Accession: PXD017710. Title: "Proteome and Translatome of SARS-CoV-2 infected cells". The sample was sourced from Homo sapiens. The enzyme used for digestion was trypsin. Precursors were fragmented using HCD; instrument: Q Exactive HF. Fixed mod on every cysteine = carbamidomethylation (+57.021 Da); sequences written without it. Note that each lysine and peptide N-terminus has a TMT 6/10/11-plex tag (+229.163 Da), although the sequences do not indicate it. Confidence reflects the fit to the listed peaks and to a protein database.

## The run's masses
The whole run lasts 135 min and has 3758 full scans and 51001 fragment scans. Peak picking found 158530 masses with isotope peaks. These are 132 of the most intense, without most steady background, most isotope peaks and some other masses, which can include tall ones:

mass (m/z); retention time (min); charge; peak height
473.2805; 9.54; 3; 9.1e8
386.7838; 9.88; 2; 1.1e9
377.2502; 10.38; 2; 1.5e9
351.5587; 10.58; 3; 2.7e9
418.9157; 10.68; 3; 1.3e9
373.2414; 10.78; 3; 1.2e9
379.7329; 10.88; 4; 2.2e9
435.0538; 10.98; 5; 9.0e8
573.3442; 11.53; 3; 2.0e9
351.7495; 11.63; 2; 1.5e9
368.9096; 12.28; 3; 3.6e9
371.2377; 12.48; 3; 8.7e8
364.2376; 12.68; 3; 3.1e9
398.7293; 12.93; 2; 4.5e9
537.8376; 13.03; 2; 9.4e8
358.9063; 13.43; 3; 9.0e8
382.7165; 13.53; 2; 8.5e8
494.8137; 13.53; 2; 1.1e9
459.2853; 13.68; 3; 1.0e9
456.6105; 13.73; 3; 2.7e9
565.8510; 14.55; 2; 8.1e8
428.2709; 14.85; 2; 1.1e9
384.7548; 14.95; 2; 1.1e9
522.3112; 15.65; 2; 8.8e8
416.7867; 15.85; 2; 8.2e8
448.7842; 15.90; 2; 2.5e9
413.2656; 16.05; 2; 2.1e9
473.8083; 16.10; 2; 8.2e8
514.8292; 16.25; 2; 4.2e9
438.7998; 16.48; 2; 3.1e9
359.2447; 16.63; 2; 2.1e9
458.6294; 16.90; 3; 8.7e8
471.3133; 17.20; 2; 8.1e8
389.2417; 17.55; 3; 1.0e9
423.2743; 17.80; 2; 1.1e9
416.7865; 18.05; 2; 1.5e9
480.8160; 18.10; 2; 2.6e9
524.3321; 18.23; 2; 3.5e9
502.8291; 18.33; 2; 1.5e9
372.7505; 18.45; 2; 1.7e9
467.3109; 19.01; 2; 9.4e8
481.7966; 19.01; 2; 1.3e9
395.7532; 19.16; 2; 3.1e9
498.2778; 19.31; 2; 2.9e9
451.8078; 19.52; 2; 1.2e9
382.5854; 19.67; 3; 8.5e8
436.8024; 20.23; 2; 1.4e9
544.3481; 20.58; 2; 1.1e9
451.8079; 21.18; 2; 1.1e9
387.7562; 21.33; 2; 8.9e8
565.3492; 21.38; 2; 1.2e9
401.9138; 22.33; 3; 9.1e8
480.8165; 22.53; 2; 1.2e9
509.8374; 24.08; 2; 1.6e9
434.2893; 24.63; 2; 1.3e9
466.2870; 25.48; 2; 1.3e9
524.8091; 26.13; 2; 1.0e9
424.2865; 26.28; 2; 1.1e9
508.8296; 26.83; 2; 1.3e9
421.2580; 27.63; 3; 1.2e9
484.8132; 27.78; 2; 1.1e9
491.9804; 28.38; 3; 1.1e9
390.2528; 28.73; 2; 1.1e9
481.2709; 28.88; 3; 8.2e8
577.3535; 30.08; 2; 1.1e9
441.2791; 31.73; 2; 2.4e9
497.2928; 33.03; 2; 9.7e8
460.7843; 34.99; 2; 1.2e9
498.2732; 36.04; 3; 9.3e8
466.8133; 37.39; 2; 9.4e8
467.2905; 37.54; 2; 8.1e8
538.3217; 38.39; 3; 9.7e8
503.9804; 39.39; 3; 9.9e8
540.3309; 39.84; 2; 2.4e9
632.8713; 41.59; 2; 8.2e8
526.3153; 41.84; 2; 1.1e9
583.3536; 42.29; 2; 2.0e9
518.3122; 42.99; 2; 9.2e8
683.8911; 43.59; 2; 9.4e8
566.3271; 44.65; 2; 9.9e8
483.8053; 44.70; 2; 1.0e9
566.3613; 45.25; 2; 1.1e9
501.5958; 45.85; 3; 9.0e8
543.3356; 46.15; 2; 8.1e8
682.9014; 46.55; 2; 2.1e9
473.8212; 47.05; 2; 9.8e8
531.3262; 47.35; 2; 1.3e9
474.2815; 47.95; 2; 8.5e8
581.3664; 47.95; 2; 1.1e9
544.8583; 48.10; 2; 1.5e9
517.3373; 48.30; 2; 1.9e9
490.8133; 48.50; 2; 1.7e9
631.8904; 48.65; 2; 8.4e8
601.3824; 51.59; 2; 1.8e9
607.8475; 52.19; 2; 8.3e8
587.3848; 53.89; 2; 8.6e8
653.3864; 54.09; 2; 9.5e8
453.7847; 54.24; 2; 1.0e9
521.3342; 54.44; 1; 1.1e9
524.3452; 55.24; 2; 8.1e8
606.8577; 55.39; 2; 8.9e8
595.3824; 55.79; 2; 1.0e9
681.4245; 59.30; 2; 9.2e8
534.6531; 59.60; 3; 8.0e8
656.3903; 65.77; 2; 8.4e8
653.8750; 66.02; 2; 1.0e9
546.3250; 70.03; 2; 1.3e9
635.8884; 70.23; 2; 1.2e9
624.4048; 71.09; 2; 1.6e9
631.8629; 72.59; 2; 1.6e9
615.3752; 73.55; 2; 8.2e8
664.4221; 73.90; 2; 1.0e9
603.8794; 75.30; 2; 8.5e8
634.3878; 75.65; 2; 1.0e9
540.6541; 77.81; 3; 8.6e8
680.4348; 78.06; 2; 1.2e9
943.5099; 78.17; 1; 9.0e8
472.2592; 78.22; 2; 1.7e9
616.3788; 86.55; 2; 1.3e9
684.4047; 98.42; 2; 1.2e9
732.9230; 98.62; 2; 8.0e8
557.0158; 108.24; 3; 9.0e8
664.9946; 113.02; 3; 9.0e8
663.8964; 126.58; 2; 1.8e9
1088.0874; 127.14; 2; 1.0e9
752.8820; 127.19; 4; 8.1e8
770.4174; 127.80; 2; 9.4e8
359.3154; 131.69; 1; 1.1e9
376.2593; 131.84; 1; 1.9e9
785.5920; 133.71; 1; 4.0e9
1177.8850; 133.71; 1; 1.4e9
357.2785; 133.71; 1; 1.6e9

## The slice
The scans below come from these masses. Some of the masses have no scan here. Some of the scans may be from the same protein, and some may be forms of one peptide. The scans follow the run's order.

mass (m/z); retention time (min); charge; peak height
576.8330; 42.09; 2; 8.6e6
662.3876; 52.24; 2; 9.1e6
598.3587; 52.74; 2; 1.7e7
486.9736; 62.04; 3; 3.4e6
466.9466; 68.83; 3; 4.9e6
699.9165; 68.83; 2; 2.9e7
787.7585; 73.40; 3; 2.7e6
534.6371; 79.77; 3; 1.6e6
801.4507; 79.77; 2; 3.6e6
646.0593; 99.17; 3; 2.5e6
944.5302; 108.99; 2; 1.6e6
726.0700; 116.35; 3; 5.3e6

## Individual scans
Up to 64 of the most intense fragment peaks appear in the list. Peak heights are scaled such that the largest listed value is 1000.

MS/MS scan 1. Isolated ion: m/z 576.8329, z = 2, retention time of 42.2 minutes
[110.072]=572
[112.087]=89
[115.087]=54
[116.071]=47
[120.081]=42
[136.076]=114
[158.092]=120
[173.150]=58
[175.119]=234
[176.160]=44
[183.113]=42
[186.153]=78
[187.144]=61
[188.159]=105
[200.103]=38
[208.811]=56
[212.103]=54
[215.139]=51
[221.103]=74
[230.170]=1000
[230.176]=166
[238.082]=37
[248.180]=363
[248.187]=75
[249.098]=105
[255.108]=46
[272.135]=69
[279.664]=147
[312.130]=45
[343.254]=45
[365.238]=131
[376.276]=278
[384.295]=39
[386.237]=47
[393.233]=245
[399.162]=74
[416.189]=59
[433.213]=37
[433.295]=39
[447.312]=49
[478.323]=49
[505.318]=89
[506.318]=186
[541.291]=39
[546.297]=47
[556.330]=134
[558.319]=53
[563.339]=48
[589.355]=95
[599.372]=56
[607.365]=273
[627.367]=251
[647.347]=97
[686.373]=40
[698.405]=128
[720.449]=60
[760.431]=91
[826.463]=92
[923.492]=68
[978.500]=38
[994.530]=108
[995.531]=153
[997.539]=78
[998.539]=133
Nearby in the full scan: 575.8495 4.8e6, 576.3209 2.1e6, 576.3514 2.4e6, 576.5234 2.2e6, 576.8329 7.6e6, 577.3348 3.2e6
Interpretation: YITISGNR, firm
Protein: Dystonin (DST, Q03001)
Assigned peaks:
[110.072]=572 "?"
[112.087]=89 "immonium R-NH3"
[115.087]=54 "?"
[116.071]=47 "?"
[120.081]=42 "?"
[136.076]=114 "immonium Y"
[158.092]=120 "y1-NH3"
[173.150]=58 "?"
[175.119]=234 "y1"
[176.160]=44 "?"
[183.113]=42 "?"
[186.153]=78 "?"
[187.144]=61 "?"
[188.159]=105 "?"
[200.103]=38 "?"
[208.811]=56 "?"
[212.103]=54 "?"
[215.139]=51 "?"
[221.103]=74 "?"
[230.170]=1000 "intact tag"
[230.176]=166 "?"
[238.082]=37 "?"
[248.180]=363 "?"
[248.187]=75 "?"
[249.098]=105 "?"
[255.108]=46 "?"
[272.135]=69 "y2-NH3"
[279.664]=147 "?"
[312.130]=45 "?"
[343.254]=45 "?"
[365.238]=131 "a1"
[376.276]=278 "?"
[384.295]=39 "?"
[386.237]=47 "?"
[393.233]=245 "b1"
[399.162]=74 "?"
[416.189]=59 "y4-NH3"
[433.213]=37 "y4"
[433.295]=39 "?"
[447.312]=49 "?"
[478.323]=49 "a2"
[505.318]=89 "?"
[506.318]=186 "b2"
[541.291]=39 "?"
[546.297]=47 "y5"
[556.330]=134 "?"
[558.319]=53 "?"
[563.339]=48 "?"
[589.355]=95 "b3-H2O"
[599.372]=56 "?"
[607.365]=273 "b3"
[627.367]=251 "?"
[647.347]=97 "y6"
[686.373]=40 "?"
[698.405]=128 "?"
[720.449]=60 "b4"
[760.431]=91 "y7"
[826.463]=92 "?"
[923.492]=68 "?"
[978.500]=38 "?"
[994.530]=108 "?"
[995.531]=153 "?"
[997.539]=78 "?"
[998.539]=133 "?"

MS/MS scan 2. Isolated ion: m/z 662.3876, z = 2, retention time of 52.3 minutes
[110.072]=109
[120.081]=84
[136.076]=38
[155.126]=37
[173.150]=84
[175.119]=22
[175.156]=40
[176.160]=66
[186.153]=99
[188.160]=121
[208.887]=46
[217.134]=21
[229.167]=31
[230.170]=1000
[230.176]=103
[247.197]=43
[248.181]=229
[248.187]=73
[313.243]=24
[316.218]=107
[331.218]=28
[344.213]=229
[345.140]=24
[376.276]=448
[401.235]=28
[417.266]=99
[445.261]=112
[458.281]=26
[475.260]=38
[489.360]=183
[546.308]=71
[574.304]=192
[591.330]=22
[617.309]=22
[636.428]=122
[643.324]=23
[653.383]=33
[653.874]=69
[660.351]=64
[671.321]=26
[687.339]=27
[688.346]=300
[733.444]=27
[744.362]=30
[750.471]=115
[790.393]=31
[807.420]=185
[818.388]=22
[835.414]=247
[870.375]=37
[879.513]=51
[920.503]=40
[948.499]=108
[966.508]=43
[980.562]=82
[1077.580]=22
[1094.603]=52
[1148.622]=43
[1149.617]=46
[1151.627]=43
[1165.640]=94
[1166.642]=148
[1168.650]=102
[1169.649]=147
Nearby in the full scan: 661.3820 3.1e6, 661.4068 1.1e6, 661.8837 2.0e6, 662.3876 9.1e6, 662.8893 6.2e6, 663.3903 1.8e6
Interpretation: NTENFLK, firm
Protein: Dystonin (DST, Q03001)
Assigned peaks:
[110.072]=109 "?"
[120.081]=84 "immonium F"
[136.076]=38 "?"
[155.126]=37 "?"
[173.150]=84 "?"
[175.119]=22 "?"
[175.156]=40 "?"
[176.160]=66 "?"
[186.153]=99 "?"
[188.160]=121 "?"
[208.887]=46 "?"
[217.134]=21 "?"
[229.167]=31 "?"
[230.170]=1000 "intact tag"
[230.176]=103 "?"
[247.197]=43 "?"
[248.181]=229 "?"
[248.187]=73 "?"
[313.243]=24 "?"
[316.218]=107 "a1"
[331.218]=28 "?"
[344.213]=229 "b1"
[345.140]=24 "internal TEN"
[376.276]=448 "y1"
[401.235]=28 "?"
[417.266]=99 "a2"
[445.261]=112 "b2"
[458.281]=26 "?"
[475.260]=38 "?"
[489.360]=183 "y2"
[546.308]=71 "a3"
[574.304]=192 "b3"
[591.330]=22 "?"
[617.309]=22 "?"
[636.428]=122 "y3"
[643.324]=23 "?"
[653.383]=33 "precursor-H2O++"
[653.874]=69 "precursor-NH3++"
[660.351]=64 "a4"
[671.321]=26 "b4-NH3"
[687.339]=27 "?"
[688.346]=300 "b4"
[733.444]=27 "y4-NH3"
[744.362]=30 "?"
[750.471]=115 "y4"
[790.393]=31 "?"
[807.420]=185 "a5"
[818.388]=22 "b5-NH3"
[835.414]=247 "b5"
[870.375]=37 "?"
[879.513]=51 "y5"
[920.503]=40 "a6"
[948.499]=108 "b6"
[966.508]=43 "?"
[980.562]=82 "y6"
[1077.580]=22 "?"
[1094.603]=52 "?"
[1148.622]=43 "?"
[1149.617]=46 "?"
[1151.627]=43 "?"
[1165.640]=94 "?"
[1166.642]=148 "?"
[1168.650]=102 "?"
[1169.649]=147 "?"

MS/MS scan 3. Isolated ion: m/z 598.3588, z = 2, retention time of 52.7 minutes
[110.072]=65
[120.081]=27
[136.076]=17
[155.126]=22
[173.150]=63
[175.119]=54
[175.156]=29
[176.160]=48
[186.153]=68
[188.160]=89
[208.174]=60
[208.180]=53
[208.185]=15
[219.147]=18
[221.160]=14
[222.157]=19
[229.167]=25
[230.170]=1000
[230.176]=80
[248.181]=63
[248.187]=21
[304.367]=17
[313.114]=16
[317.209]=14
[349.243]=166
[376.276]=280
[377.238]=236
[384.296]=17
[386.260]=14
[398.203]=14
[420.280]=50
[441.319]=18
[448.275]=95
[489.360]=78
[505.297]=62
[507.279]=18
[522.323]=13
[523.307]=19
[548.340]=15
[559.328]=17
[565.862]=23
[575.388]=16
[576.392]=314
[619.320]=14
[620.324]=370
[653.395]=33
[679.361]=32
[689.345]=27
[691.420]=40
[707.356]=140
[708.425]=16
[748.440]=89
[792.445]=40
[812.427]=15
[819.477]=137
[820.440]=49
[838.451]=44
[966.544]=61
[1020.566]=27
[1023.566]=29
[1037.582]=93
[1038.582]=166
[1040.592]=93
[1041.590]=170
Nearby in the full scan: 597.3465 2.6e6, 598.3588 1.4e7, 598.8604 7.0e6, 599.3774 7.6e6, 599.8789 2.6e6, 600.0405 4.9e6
Interpretation: FAGDSLK, firm
Protein: Dystonin (DST, Q03001)
Assigned peaks:
[110.072]=65 "?"
[120.081]=27 "immonium F"
[136.076]=17 "?"
[155.126]=22 "?"
[173.150]=63 "?"
[175.119]=54 "?"
[175.156]=29 "?"
[176.160]=48 "?"
[186.153]=68 "?"
[188.160]=89 "?"
[208.174]=60 "?"
[208.180]=53 "?"
[208.185]=15 "?"
[219.147]=18 "?"
[221.160]=14 "?"
[222.157]=19 "?"
[229.167]=25 "?"
[230.170]=1000 "intact tag"
[230.176]=80 "?"
[248.181]=63 "?"
[248.187]=21 "?"
[304.367]=17 "?"
[313.114]=16 "?"
[317.209]=14 "?"
[349.243]=166 "a1"
[376.276]=280 "y1"
[377.238]=236 "b1"
[384.296]=17 "?"
[386.260]=14 "?"
[398.203]=14 "?"
[420.280]=50 "a2"
[441.319]=18 "?"
[448.275]=95 "b2"
[489.360]=78 "y2"
[505.297]=62 "b3"
[507.279]=18 "?"
[522.323]=13 "?"
[523.307]=19 "?"
[548.340]=15 "?"
[559.328]=17 "?"
[565.862]=23 "?"
[575.388]=16 "?"
[576.392]=314 "y3"
[619.320]=14 "?"
[620.324]=370 "b4"
[653.395]=33 "?"
[679.361]=32 "a5"
[689.345]=27 "b5-H2O"
[691.420]=40 "y4"
[707.356]=140 "b5"
[708.425]=16 "?"
[748.440]=89 "y5"
[792.445]=40 "a6"
[812.427]=15 "?"
[819.477]=137 "y6"
[820.440]=49 "b6"
[838.451]=44 "?"
[966.544]=61 "?"
[1020.566]=27 "?"
[1023.566]=29 "?"
[1037.582]=93 "?"
[1038.582]=166 "?"
[1040.592]=93 "?"
[1041.590]=170 "?"

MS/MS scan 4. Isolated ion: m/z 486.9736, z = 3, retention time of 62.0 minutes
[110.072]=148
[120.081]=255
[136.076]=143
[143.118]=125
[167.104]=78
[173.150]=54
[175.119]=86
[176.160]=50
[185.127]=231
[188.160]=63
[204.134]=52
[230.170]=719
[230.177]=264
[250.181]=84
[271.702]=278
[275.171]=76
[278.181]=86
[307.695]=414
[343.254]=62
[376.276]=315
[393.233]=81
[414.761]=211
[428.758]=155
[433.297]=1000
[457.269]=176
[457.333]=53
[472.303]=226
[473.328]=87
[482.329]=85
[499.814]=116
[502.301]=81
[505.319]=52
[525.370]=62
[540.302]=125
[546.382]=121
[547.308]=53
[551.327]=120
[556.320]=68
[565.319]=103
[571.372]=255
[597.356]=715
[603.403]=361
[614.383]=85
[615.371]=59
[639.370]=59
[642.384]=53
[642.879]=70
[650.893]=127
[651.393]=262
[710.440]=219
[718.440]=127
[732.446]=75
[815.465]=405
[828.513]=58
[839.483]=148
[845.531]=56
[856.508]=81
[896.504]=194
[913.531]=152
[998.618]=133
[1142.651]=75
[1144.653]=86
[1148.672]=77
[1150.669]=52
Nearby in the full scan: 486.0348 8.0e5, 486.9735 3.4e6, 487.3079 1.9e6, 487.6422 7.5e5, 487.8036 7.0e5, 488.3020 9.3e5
Interpretation: LRDLEGIGK, firm
Protein: Dystonin (DST, Q03001)
Assigned peaks:
[110.072]=148 "?"
[120.081]=255 "?"
[136.076]=143 "?"
[143.118]=125 "?"
[167.104]=78 "?"
[173.150]=54 "?"
[175.119]=86 "?"
[176.160]=50 "?"
[185.127]=231 "?"
[188.160]=63 "?"
[204.134]=52 "?"
[230.170]=719 "intact tag"
[230.177]=264 "?"
[250.181]=84 "b2++"
[271.702]=278 "?"
[275.171]=76 "?"
[278.181]=86 "?"
[307.695]=414 "b3++"
[343.254]=62 "b1"
[376.276]=315 "y1"
[393.233]=81 "?"
[414.761]=211 "?"
[428.758]=155 "b5++"
[433.297]=1000 "y2"
[457.269]=176 "b6++"
[457.333]=53 "?"
[472.303]=226 "?"
[473.328]=87 "?"
[482.329]=85 "b2-NH3"
[499.814]=116 "?"
[502.301]=81 "?"
[505.319]=52 "?"
[525.370]=62 "?"
[540.302]=125 "?"
[546.382]=121 "y3"
[547.308]=53 "?"
[551.327]=120 "?"
[556.320]=68 "?"
[565.319]=103 "?"
[571.372]=255 "?"
[597.356]=715 "b3-NH3"
[603.403]=361 "y4"
[614.383]=85 "b3"
[615.371]=59 "?"
[639.370]=59 "?"
[642.384]=53 "?"
[642.879]=70 "?"
[650.893]=127 "?"
[651.393]=262 "?"
[710.440]=219 "b4-NH3"
[718.440]=127 "?"
[732.446]=75 "y5"
[815.465]=405 "?"
[828.513]=58 "a5"
[839.483]=148 "b5-NH3"
[845.531]=56 "y6"
[856.508]=81 "b5"
[896.504]=194 "b6-NH3"
[913.531]=152 "b6"
[998.618]=133 "?"
[1142.651]=75 "?"
[1144.653]=86 "?"
[1148.672]=77 "?"
[1150.669]=52 "?"

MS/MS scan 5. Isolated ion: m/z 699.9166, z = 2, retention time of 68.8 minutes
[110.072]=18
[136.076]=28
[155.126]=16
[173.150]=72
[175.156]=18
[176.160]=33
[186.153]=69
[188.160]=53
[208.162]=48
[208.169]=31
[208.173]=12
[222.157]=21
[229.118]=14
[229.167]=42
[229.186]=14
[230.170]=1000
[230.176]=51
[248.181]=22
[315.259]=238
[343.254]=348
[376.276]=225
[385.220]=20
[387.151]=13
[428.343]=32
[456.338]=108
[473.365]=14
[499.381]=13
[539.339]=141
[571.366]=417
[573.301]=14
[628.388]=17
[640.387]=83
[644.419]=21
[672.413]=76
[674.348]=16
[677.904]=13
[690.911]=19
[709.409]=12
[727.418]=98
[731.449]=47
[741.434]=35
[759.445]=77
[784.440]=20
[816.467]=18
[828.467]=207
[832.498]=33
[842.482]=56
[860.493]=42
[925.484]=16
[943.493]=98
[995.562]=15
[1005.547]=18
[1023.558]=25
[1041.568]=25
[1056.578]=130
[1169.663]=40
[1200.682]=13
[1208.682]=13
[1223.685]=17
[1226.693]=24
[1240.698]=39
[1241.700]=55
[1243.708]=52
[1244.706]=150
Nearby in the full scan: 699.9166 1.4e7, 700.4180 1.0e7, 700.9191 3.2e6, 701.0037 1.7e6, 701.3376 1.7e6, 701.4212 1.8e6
Interpretation: LLDTSTYK, firm
Protein: Phosphomevalonate kinase (PMVK, Q15126)
Assigned peaks:
[110.072]=18 "?"
[136.076]=28 "immonium Y"
[155.126]=16 "?"
[173.150]=72 "?"
[175.156]=18 "?"
[176.160]=33 "?"
[186.153]=69 "?"
[188.160]=53 "?"
[208.162]=48 "?"
[208.169]=31 "?"
[208.173]=12 "?"
[222.157]=21 "?"
[229.118]=14 "internal LD"
[229.167]=42 "?"
[229.186]=14 "?"
[230.170]=1000 "intact tag"
[230.176]=51 "?"
[248.181]=22 "?"
[315.259]=238 "a1"
[343.254]=348 "b1"
[376.276]=225 "y1"
[385.220]=20 "?"
[387.151]=13 "?"
[428.343]=32 "a2"
[456.338]=108 "b2"
[473.365]=14 "?"
[499.381]=13 "?"
[539.339]=141 "y2"
[571.366]=417 "b3"
[573.301]=14 "?"
[628.388]=17 "?"
[640.387]=83 "y3"
[644.419]=21 "a4"
[672.413]=76 "b4"
[674.348]=16 "?"
[677.904]=13 "?"
[690.911]=19 "precursor-H2O++"
[709.409]=12 "y4-H2O"
[727.418]=98 "y4"
[731.449]=47 "a5"
[741.434]=35 "b5-H2O"
[759.445]=77 "b5"
[784.440]=20 "?"
[816.467]=18 "?"
[828.467]=207 "y5"
[832.498]=33 "a6"
[842.482]=56 "b6-H2O"
[860.493]=42 "b6"
[925.484]=16 "y6-H2O"
[943.493]=98 "y6"
[995.562]=15 "a7"
[1005.547]=18 "b7-H2O"
[1023.558]=25 "b7"
[1041.568]=25 "?"
[1056.578]=130 "y7"
[1169.663]=40 "?"
[1200.682]=13 "?"
[1208.682]=13 "?"
[1223.685]=17 "?"
[1226.693]=24 "?"
[1240.698]=39 "?"
[1241.700]=55 "?"
[1243.708]=52 "?"
[1244.706]=150 "?"

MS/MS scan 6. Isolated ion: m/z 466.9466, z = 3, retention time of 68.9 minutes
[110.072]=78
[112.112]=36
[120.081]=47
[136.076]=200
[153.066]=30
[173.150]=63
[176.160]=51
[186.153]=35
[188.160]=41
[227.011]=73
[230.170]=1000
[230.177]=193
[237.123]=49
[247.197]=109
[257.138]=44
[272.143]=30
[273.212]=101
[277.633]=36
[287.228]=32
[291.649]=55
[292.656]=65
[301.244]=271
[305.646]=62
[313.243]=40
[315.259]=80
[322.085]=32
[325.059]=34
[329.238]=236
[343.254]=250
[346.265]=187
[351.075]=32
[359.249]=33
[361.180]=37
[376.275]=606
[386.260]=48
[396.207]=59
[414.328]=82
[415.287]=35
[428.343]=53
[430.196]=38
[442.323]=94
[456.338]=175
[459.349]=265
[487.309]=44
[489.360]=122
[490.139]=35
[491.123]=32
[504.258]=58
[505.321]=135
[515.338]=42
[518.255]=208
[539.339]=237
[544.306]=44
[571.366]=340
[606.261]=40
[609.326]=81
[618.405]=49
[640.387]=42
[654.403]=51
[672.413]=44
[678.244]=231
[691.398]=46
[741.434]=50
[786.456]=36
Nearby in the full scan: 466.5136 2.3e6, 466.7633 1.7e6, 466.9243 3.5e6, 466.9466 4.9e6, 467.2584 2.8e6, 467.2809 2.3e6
The same neutral mass as scan 5, in a different charge state and at about the same time. Shared peaks include that scan's b1, b2, b3, b4, y1, y2 and y3.
Interpretation: LLDTSTYK, firm
Protein: Phosphomevalonate kinase (PMVK, Q15126)
Assigned peaks:
[110.072]=78 "?"
[112.112]=36 "?"
[120.081]=47 "?"
[136.076]=200 "immonium Y"
[153.066]=30 "?"
[173.150]=63 "?"
[176.160]=51 "?"
[186.153]=35 "?"
[188.160]=41 "?"
[227.011]=73 "?"
[230.170]=1000 "intact tag"
[230.177]=193 "?"
[237.123]=49 "?"
[247.197]=109 "?"
[257.138]=44 "?"
[272.143]=30 "?"
[273.212]=101 "?"
[277.633]=36 "?"
[287.228]=32 "?"
[291.649]=55 "?"
[292.656]=65 "?"
[301.244]=271 "?"
[305.646]=62 "?"
[313.243]=40 "?"
[315.259]=80 "a1"
[322.085]=32 "?"
[325.059]=34 "?"
[329.238]=236 "?"
[343.254]=250 "b1"
[346.265]=187 "?"
[351.075]=32 "?"
[359.249]=33 "y1-NH3"
[361.180]=37 "?"
[376.275]=606 "y1"
[386.260]=48 "?"
[396.207]=59 "?"
[414.328]=82 "?"
[415.287]=35 "?"
[428.343]=53 "a2"
[430.196]=38 "?"
[442.323]=94 "?"
[456.338]=175 "b2"
[459.349]=265 "?"
[487.309]=44 "?"
[489.360]=122 "?"
[490.139]=35 "?"
[491.123]=32 "?"
[504.258]=58 "?"
[505.321]=135 "?"
[515.338]=42 "?"
[518.255]=208 "?"
[539.339]=237 "y2"
[544.306]=44 "?"
[571.366]=340 "b3"
[606.261]=40 "?"
[609.326]=81 "?"
[618.405]=49 "?"
[640.387]=42 "y3"
[654.403]=51 "b4-H2O"
[672.413]=44 "b4"
[678.244]=231 "?"
[691.398]=46 "?"
[741.434]=50 "b5-H2O"
[786.456]=36 "?"

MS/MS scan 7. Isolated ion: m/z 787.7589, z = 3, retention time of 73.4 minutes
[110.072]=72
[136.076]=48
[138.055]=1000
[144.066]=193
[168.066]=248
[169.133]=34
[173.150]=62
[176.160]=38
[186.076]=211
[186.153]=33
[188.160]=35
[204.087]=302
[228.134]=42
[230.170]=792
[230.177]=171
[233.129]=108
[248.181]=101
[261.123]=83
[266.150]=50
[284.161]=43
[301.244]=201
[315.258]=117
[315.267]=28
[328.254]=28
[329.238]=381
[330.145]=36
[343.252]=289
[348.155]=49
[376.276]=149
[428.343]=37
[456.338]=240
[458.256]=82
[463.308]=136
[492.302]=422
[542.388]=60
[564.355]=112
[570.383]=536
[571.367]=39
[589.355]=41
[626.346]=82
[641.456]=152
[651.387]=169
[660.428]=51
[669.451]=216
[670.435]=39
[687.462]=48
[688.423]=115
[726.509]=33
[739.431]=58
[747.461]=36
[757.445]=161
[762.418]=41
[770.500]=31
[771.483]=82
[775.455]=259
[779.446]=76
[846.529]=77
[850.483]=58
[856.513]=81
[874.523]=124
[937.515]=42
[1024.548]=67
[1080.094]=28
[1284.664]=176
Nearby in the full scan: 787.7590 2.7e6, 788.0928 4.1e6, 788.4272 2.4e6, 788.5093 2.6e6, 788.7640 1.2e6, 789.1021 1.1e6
Interpretation: no confident match

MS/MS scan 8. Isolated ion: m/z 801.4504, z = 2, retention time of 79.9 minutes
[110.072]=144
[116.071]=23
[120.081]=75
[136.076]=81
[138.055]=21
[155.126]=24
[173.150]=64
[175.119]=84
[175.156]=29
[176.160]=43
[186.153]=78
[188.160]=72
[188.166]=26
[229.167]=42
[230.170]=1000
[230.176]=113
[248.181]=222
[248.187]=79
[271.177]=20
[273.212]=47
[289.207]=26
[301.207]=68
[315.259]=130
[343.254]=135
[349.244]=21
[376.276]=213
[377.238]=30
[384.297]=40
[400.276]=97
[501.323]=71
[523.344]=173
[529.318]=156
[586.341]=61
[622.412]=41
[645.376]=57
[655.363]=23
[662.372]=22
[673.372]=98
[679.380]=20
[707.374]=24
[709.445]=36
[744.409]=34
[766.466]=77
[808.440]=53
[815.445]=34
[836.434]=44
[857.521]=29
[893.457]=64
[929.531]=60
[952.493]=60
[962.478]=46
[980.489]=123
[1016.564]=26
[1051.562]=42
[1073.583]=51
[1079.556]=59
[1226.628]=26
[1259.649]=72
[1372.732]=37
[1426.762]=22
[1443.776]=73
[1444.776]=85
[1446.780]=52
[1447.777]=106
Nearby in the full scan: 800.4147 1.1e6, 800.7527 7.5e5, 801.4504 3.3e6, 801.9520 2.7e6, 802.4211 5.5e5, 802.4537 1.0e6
Interpretation: LGEGSYGSVFK, firm
Protein: Serine/threonine-protein kinase 3 (STK3, Q13188)
Assigned peaks:
[110.072]=144 "?"
[116.071]=23 "?"
[120.081]=75 "immonium F"
[136.076]=81 "immonium Y"
[138.055]=21 "?"
[155.126]=24 "?"
[173.150]=64 "?"
[175.119]=84 "?"
[175.156]=29 "?"
[176.160]=43 "?"
[186.153]=78 "?"
[188.160]=72 "?"
[188.166]=26 "?"
[229.167]=42 "?"
[230.170]=1000 "intact tag"
[230.176]=113 "?"
[248.181]=222 "?"
[248.187]=79 "?"
[271.177]=20 "?"
[273.212]=47 "?"
[289.207]=26 "?"
[301.207]=68 "?"
[315.259]=130 "a1"
[343.254]=135 "b1"
[349.244]=21 "?"
[376.276]=213 "y1"
[377.238]=30 "?"
[384.297]=40 "?"
[400.276]=97 "b2"
[501.323]=71 "a3"
[523.344]=173 "y2"
[529.318]=156 "b3"
[586.341]=61 "b4"
[622.412]=41 "y3"
[645.376]=57 "a5"
[655.363]=23 "b5-H2O"
[662.372]=22 "?"
[673.372]=98 "b5"
[679.380]=20 "?"
[707.374]=24 "?"
[709.445]=36 "y4"
[744.409]=34 "?"
[766.466]=77 "y5"
[808.440]=53 "a6"
[815.445]=34 "?"
[836.434]=44 "b6"
[857.521]=29 "?"
[893.457]=64 "b7"
[929.531]=60 "y6"
[952.493]=60 "a8"
[962.478]=46 "b8-H2O"
[980.489]=123 "b8"
[1016.564]=26 "y7"
[1051.562]=42 "a9"
[1073.583]=51 "y8"
[1079.556]=59 "b9"
[1226.628]=26 "b10"
[1259.649]=72 "y10"
[1372.732]=37 "?"
[1426.762]=22 "?"
[1443.776]=73 "?"
[1444.776]=85 "?"
[1446.780]=52 "?"
[1447.777]=106 "?"

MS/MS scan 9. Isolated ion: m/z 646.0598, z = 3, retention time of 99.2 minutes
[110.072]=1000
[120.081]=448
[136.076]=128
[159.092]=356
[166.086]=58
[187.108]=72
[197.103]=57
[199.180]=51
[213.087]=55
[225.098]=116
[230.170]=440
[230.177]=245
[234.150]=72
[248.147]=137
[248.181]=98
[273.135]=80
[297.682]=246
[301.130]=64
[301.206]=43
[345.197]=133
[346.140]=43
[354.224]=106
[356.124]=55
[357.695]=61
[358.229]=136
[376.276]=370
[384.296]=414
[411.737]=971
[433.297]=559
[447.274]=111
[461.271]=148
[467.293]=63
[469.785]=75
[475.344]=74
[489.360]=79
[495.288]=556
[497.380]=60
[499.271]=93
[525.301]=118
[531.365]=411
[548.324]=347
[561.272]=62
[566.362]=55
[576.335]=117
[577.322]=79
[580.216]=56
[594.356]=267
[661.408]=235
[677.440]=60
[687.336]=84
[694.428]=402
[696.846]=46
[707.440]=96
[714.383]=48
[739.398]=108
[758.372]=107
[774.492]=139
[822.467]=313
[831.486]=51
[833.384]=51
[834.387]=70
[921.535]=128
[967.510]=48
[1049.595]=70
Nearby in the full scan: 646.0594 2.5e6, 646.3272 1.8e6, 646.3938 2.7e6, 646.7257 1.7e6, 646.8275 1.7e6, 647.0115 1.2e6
Interpretation: QHVIDVQILIDGK, firm
Protein: Dystonin (DST, Q03001)
Assigned peaks:
[110.072]=1000 "immonium H"
[120.081]=448 "?"
[136.076]=128 "?"
[159.092]=356 "?"
[166.086]=58 "?"
[187.108]=72 "?"
[197.103]=57 "?"
[199.180]=51 "?"
[213.087]=55 "?"
[225.098]=116 "?"
[230.170]=440 "intact tag"
[230.177]=245 "?"
[234.150]=72 "?"
[248.147]=137 "b2++"
[248.181]=98 "?"
[273.135]=80 "?"
[297.682]=246 "b3++"
[301.130]=64 "?"
[301.206]=43 "?"
[345.197]=133 "?"
[346.140]=43 "?"
[354.224]=106 "b4++"
[356.124]=55 "?"
[357.695]=61 "?"
[358.229]=136 "b1"
[376.276]=370 "y1"
[384.296]=414 "?"
[411.737]=971 "b5++"
[433.297]=559 "y2"
[447.274]=111 "?"
[461.271]=148 "b6++"
[467.293]=63 "a2"
[469.785]=75 "?"
[475.344]=74 "?"
[489.360]=79 "?"
[495.288]=556 "b2"
[497.380]=60 "?"
[499.271]=93 "?"
[525.301]=118 "b7++"
[531.365]=411 "?"
[548.324]=347 "y3"
[561.272]=62 "?"
[566.362]=55 "a3"
[576.335]=117 "?"
[577.322]=79 "?"
[580.216]=56 "?"
[594.356]=267 "b3"
[661.408]=235 "y4"
[677.440]=60 "?"
[687.336]=84 "?"
[694.428]=402 "?"
[696.846]=46 "?"
[707.440]=96 "b4"
[714.383]=48 "?"
[739.398]=108 "?"
[758.372]=107 "?"
[774.492]=139 "y5"
[822.467]=313 "b5"
[831.486]=51 "?"
[833.384]=51 "?"
[834.387]=70 "?"
[921.535]=128 "b6"
[967.510]=48 "?"
[1049.595]=70 "b7"

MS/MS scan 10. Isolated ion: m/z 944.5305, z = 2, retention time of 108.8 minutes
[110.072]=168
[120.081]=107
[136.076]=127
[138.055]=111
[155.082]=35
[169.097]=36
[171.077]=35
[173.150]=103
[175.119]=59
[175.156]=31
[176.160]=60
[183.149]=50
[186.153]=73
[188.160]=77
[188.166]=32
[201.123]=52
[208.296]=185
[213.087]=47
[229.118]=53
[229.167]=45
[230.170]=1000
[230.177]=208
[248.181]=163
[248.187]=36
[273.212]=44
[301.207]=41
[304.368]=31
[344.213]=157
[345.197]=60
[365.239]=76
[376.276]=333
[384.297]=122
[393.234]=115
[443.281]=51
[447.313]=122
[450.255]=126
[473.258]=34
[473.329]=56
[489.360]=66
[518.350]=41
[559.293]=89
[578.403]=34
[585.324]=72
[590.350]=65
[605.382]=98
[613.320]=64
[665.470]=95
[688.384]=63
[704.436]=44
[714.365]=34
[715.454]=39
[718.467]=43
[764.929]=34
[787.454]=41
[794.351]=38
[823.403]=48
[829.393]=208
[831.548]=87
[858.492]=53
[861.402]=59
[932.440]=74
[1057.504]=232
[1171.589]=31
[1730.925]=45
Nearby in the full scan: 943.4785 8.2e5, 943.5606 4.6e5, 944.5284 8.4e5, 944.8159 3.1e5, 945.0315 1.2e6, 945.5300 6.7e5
Interpretation: YGYTDIDLLSAAK, firm
Protein: TGF-beta-activated kinase 1 and MAP3K7-binding protein 1 (TAB1, Q15750)
Assigned peaks:
[110.072]=168 "?"
[120.081]=107 "?"
[136.076]=127 "immonium Y"
[138.055]=111 "?"
[155.082]=35 "?"
[169.097]=36 "?"
[171.077]=35 "?"
[173.150]=103 "?"
[175.119]=59 "?"
[175.156]=31 "?"
[176.160]=60 "?"
[183.149]=50 "?"
[186.153]=73 "?"
[188.160]=77 "?"
[188.166]=32 "?"
[201.123]=52 "?"
[208.296]=185 "?"
[213.087]=47 "?"
[229.118]=53 "?"
[229.167]=45 "?"
[230.170]=1000 "intact tag"
[230.177]=208 "?"
[248.181]=163 "?"
[248.187]=36 "?"
[273.212]=44 "?"
[301.207]=41 "?"
[304.368]=31 "?"
[344.213]=157 "?"
[345.197]=60 "?"
[365.239]=76 "a1"
[376.276]=333 "y1"
[384.297]=122 "?"
[393.234]=115 "b1"
[443.281]=51 "?"
[447.313]=122 "y2"
[450.255]=126 "b2"
[473.258]=34 "?"
[473.329]=56 "?"
[489.360]=66 "?"
[518.350]=41 "y3"
[559.293]=89 "?"
[578.403]=34 "?"
[585.324]=72 "a3"
[590.350]=65 "?"
[605.382]=98 "y4"
[613.320]=64 "b3"
[665.470]=95 "?"
[688.384]=63 "?"
[704.436]=44 "?"
[714.365]=34 "b4"
[715.454]=39 "?"
[718.467]=43 "y5"
[764.929]=34 "?"
[787.454]=41 "?"
[794.351]=38 "?"
[823.403]=48 "?"
[829.393]=208 "b5"
[831.548]=87 "y6"
[858.492]=53 "?"
[861.402]=59 "?"
[932.440]=74 "?"
[1057.504]=232 "b7"
[1171.589]=31 "?"
[1730.925]=45 "?"

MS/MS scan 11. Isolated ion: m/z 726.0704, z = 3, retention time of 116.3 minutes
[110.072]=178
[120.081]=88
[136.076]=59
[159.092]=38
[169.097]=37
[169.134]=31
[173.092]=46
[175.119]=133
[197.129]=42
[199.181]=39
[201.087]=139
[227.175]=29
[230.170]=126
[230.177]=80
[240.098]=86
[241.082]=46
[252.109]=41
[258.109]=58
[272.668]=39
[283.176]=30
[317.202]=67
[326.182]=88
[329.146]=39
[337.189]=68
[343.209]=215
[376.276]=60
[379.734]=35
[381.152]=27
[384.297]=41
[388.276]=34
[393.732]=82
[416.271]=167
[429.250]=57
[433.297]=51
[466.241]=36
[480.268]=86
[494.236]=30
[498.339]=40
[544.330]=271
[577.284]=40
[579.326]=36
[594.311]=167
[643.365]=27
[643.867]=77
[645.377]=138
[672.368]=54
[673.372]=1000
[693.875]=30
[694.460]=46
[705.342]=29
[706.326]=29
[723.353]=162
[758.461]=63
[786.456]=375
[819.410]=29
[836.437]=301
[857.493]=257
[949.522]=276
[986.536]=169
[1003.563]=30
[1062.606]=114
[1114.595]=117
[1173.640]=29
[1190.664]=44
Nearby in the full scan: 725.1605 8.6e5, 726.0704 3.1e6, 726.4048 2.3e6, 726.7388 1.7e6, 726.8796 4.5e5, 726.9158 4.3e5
Interpretation: SVQEIAEQLLLENHPAR, firm
Protein: Dystonin (DST, Q03001)
Assigned peaks:
[110.072]=178 "immonium H"
[120.081]=88 "?"
[136.076]=59 "?"
[159.092]=38 "?"
[169.097]=37 "internal PA"
[169.134]=31 "?"
[173.092]=46 "internal AE-CO"
[175.119]=133 "y1"
[197.129]=42 "?"
[199.181]=39 "internal LL-CO"
[201.087]=139 "internal AE"
[227.175]=29 "internal LL"
[230.170]=126 "intact tag"
[230.177]=80 "?"
[240.098]=86 "internal QE-H2O"
[241.082]=46 "?"
[252.109]=41 "internal NH"
[258.109]=58 "internal QE"
[272.668]=39 "?"
[283.176]=30 "?"
[317.202]=67 "b1"
[326.182]=88 "y3-NH3"
[329.146]=39 "internal AEQ"
[337.189]=68 "?"
[343.209]=215 "y3"
[376.276]=60 "?"
[379.734]=35 "?"
[381.152]=27 "internal ENH"
[384.297]=41 "?"
[388.276]=34 "a2"
[393.732]=82 "?"
[416.271]=167 "b2"
[429.250]=57 "?"
[433.297]=51 "?"
[466.241]=36 "?"
[480.268]=86 "y4"
[494.236]=30 "internal LENH"
[498.339]=40 "?"
[544.330]=271 "b3"
[577.284]=40 "y5-NH3"
[579.326]=36 "?"
[594.311]=167 "y5"
[643.365]=27 "?"
[643.867]=77 "?"
[645.377]=138 "a4"
[672.368]=54 "?"
[673.372]=1000 "b4"
[693.875]=30 "?"
[694.460]=46 "?"
[705.342]=29 "y6-H2O"
[706.326]=29 "y6-NH3"
[723.353]=162 "y6"
[758.461]=63 "a5"
[786.456]=375 "b5"
[819.410]=29 "y7-NH3"
[836.437]=301 "y7"
[857.493]=257 "b6"
[949.522]=276 "y8"
[986.536]=169 "b7"
[1003.563]=30 "?"
[1062.606]=114 "y9"
[1114.595]=117 "b8"
[1173.640]=29 "y10-NH3"
[1190.664]=44 "y10"

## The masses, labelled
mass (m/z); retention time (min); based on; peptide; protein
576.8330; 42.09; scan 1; YITISGNR; DST
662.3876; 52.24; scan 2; NTENFLK; DST
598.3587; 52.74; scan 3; FAGDSLK; DST
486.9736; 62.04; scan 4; LRDLEGIGK; DST
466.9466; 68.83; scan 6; LLDTSTYK; PMVK
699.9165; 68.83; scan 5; LLDTSTYK; PMVK
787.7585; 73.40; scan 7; not assigned; -
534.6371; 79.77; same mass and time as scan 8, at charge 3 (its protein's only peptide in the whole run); LGEGSYGSVFK; STK3 (rests on one peptide)
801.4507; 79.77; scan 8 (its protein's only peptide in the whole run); LGEGSYGSVFK; STK3 (rests on one peptide)
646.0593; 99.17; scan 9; QHVIDVQILIDGK; DST
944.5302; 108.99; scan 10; YGYTDIDLLSAAK; TAB1
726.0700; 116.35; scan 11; SVQEIAEQLLLENHPAR; DST

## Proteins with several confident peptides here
- Scans 1, 2, 3, 4, 9 and 11: 6 peptides of Dystonin (DST, Q03001). These scans cover residues 443-455, 757-773, 1282-1290, 1420-1426, 3706-3712 and 3982-3989 of its 7570 residues.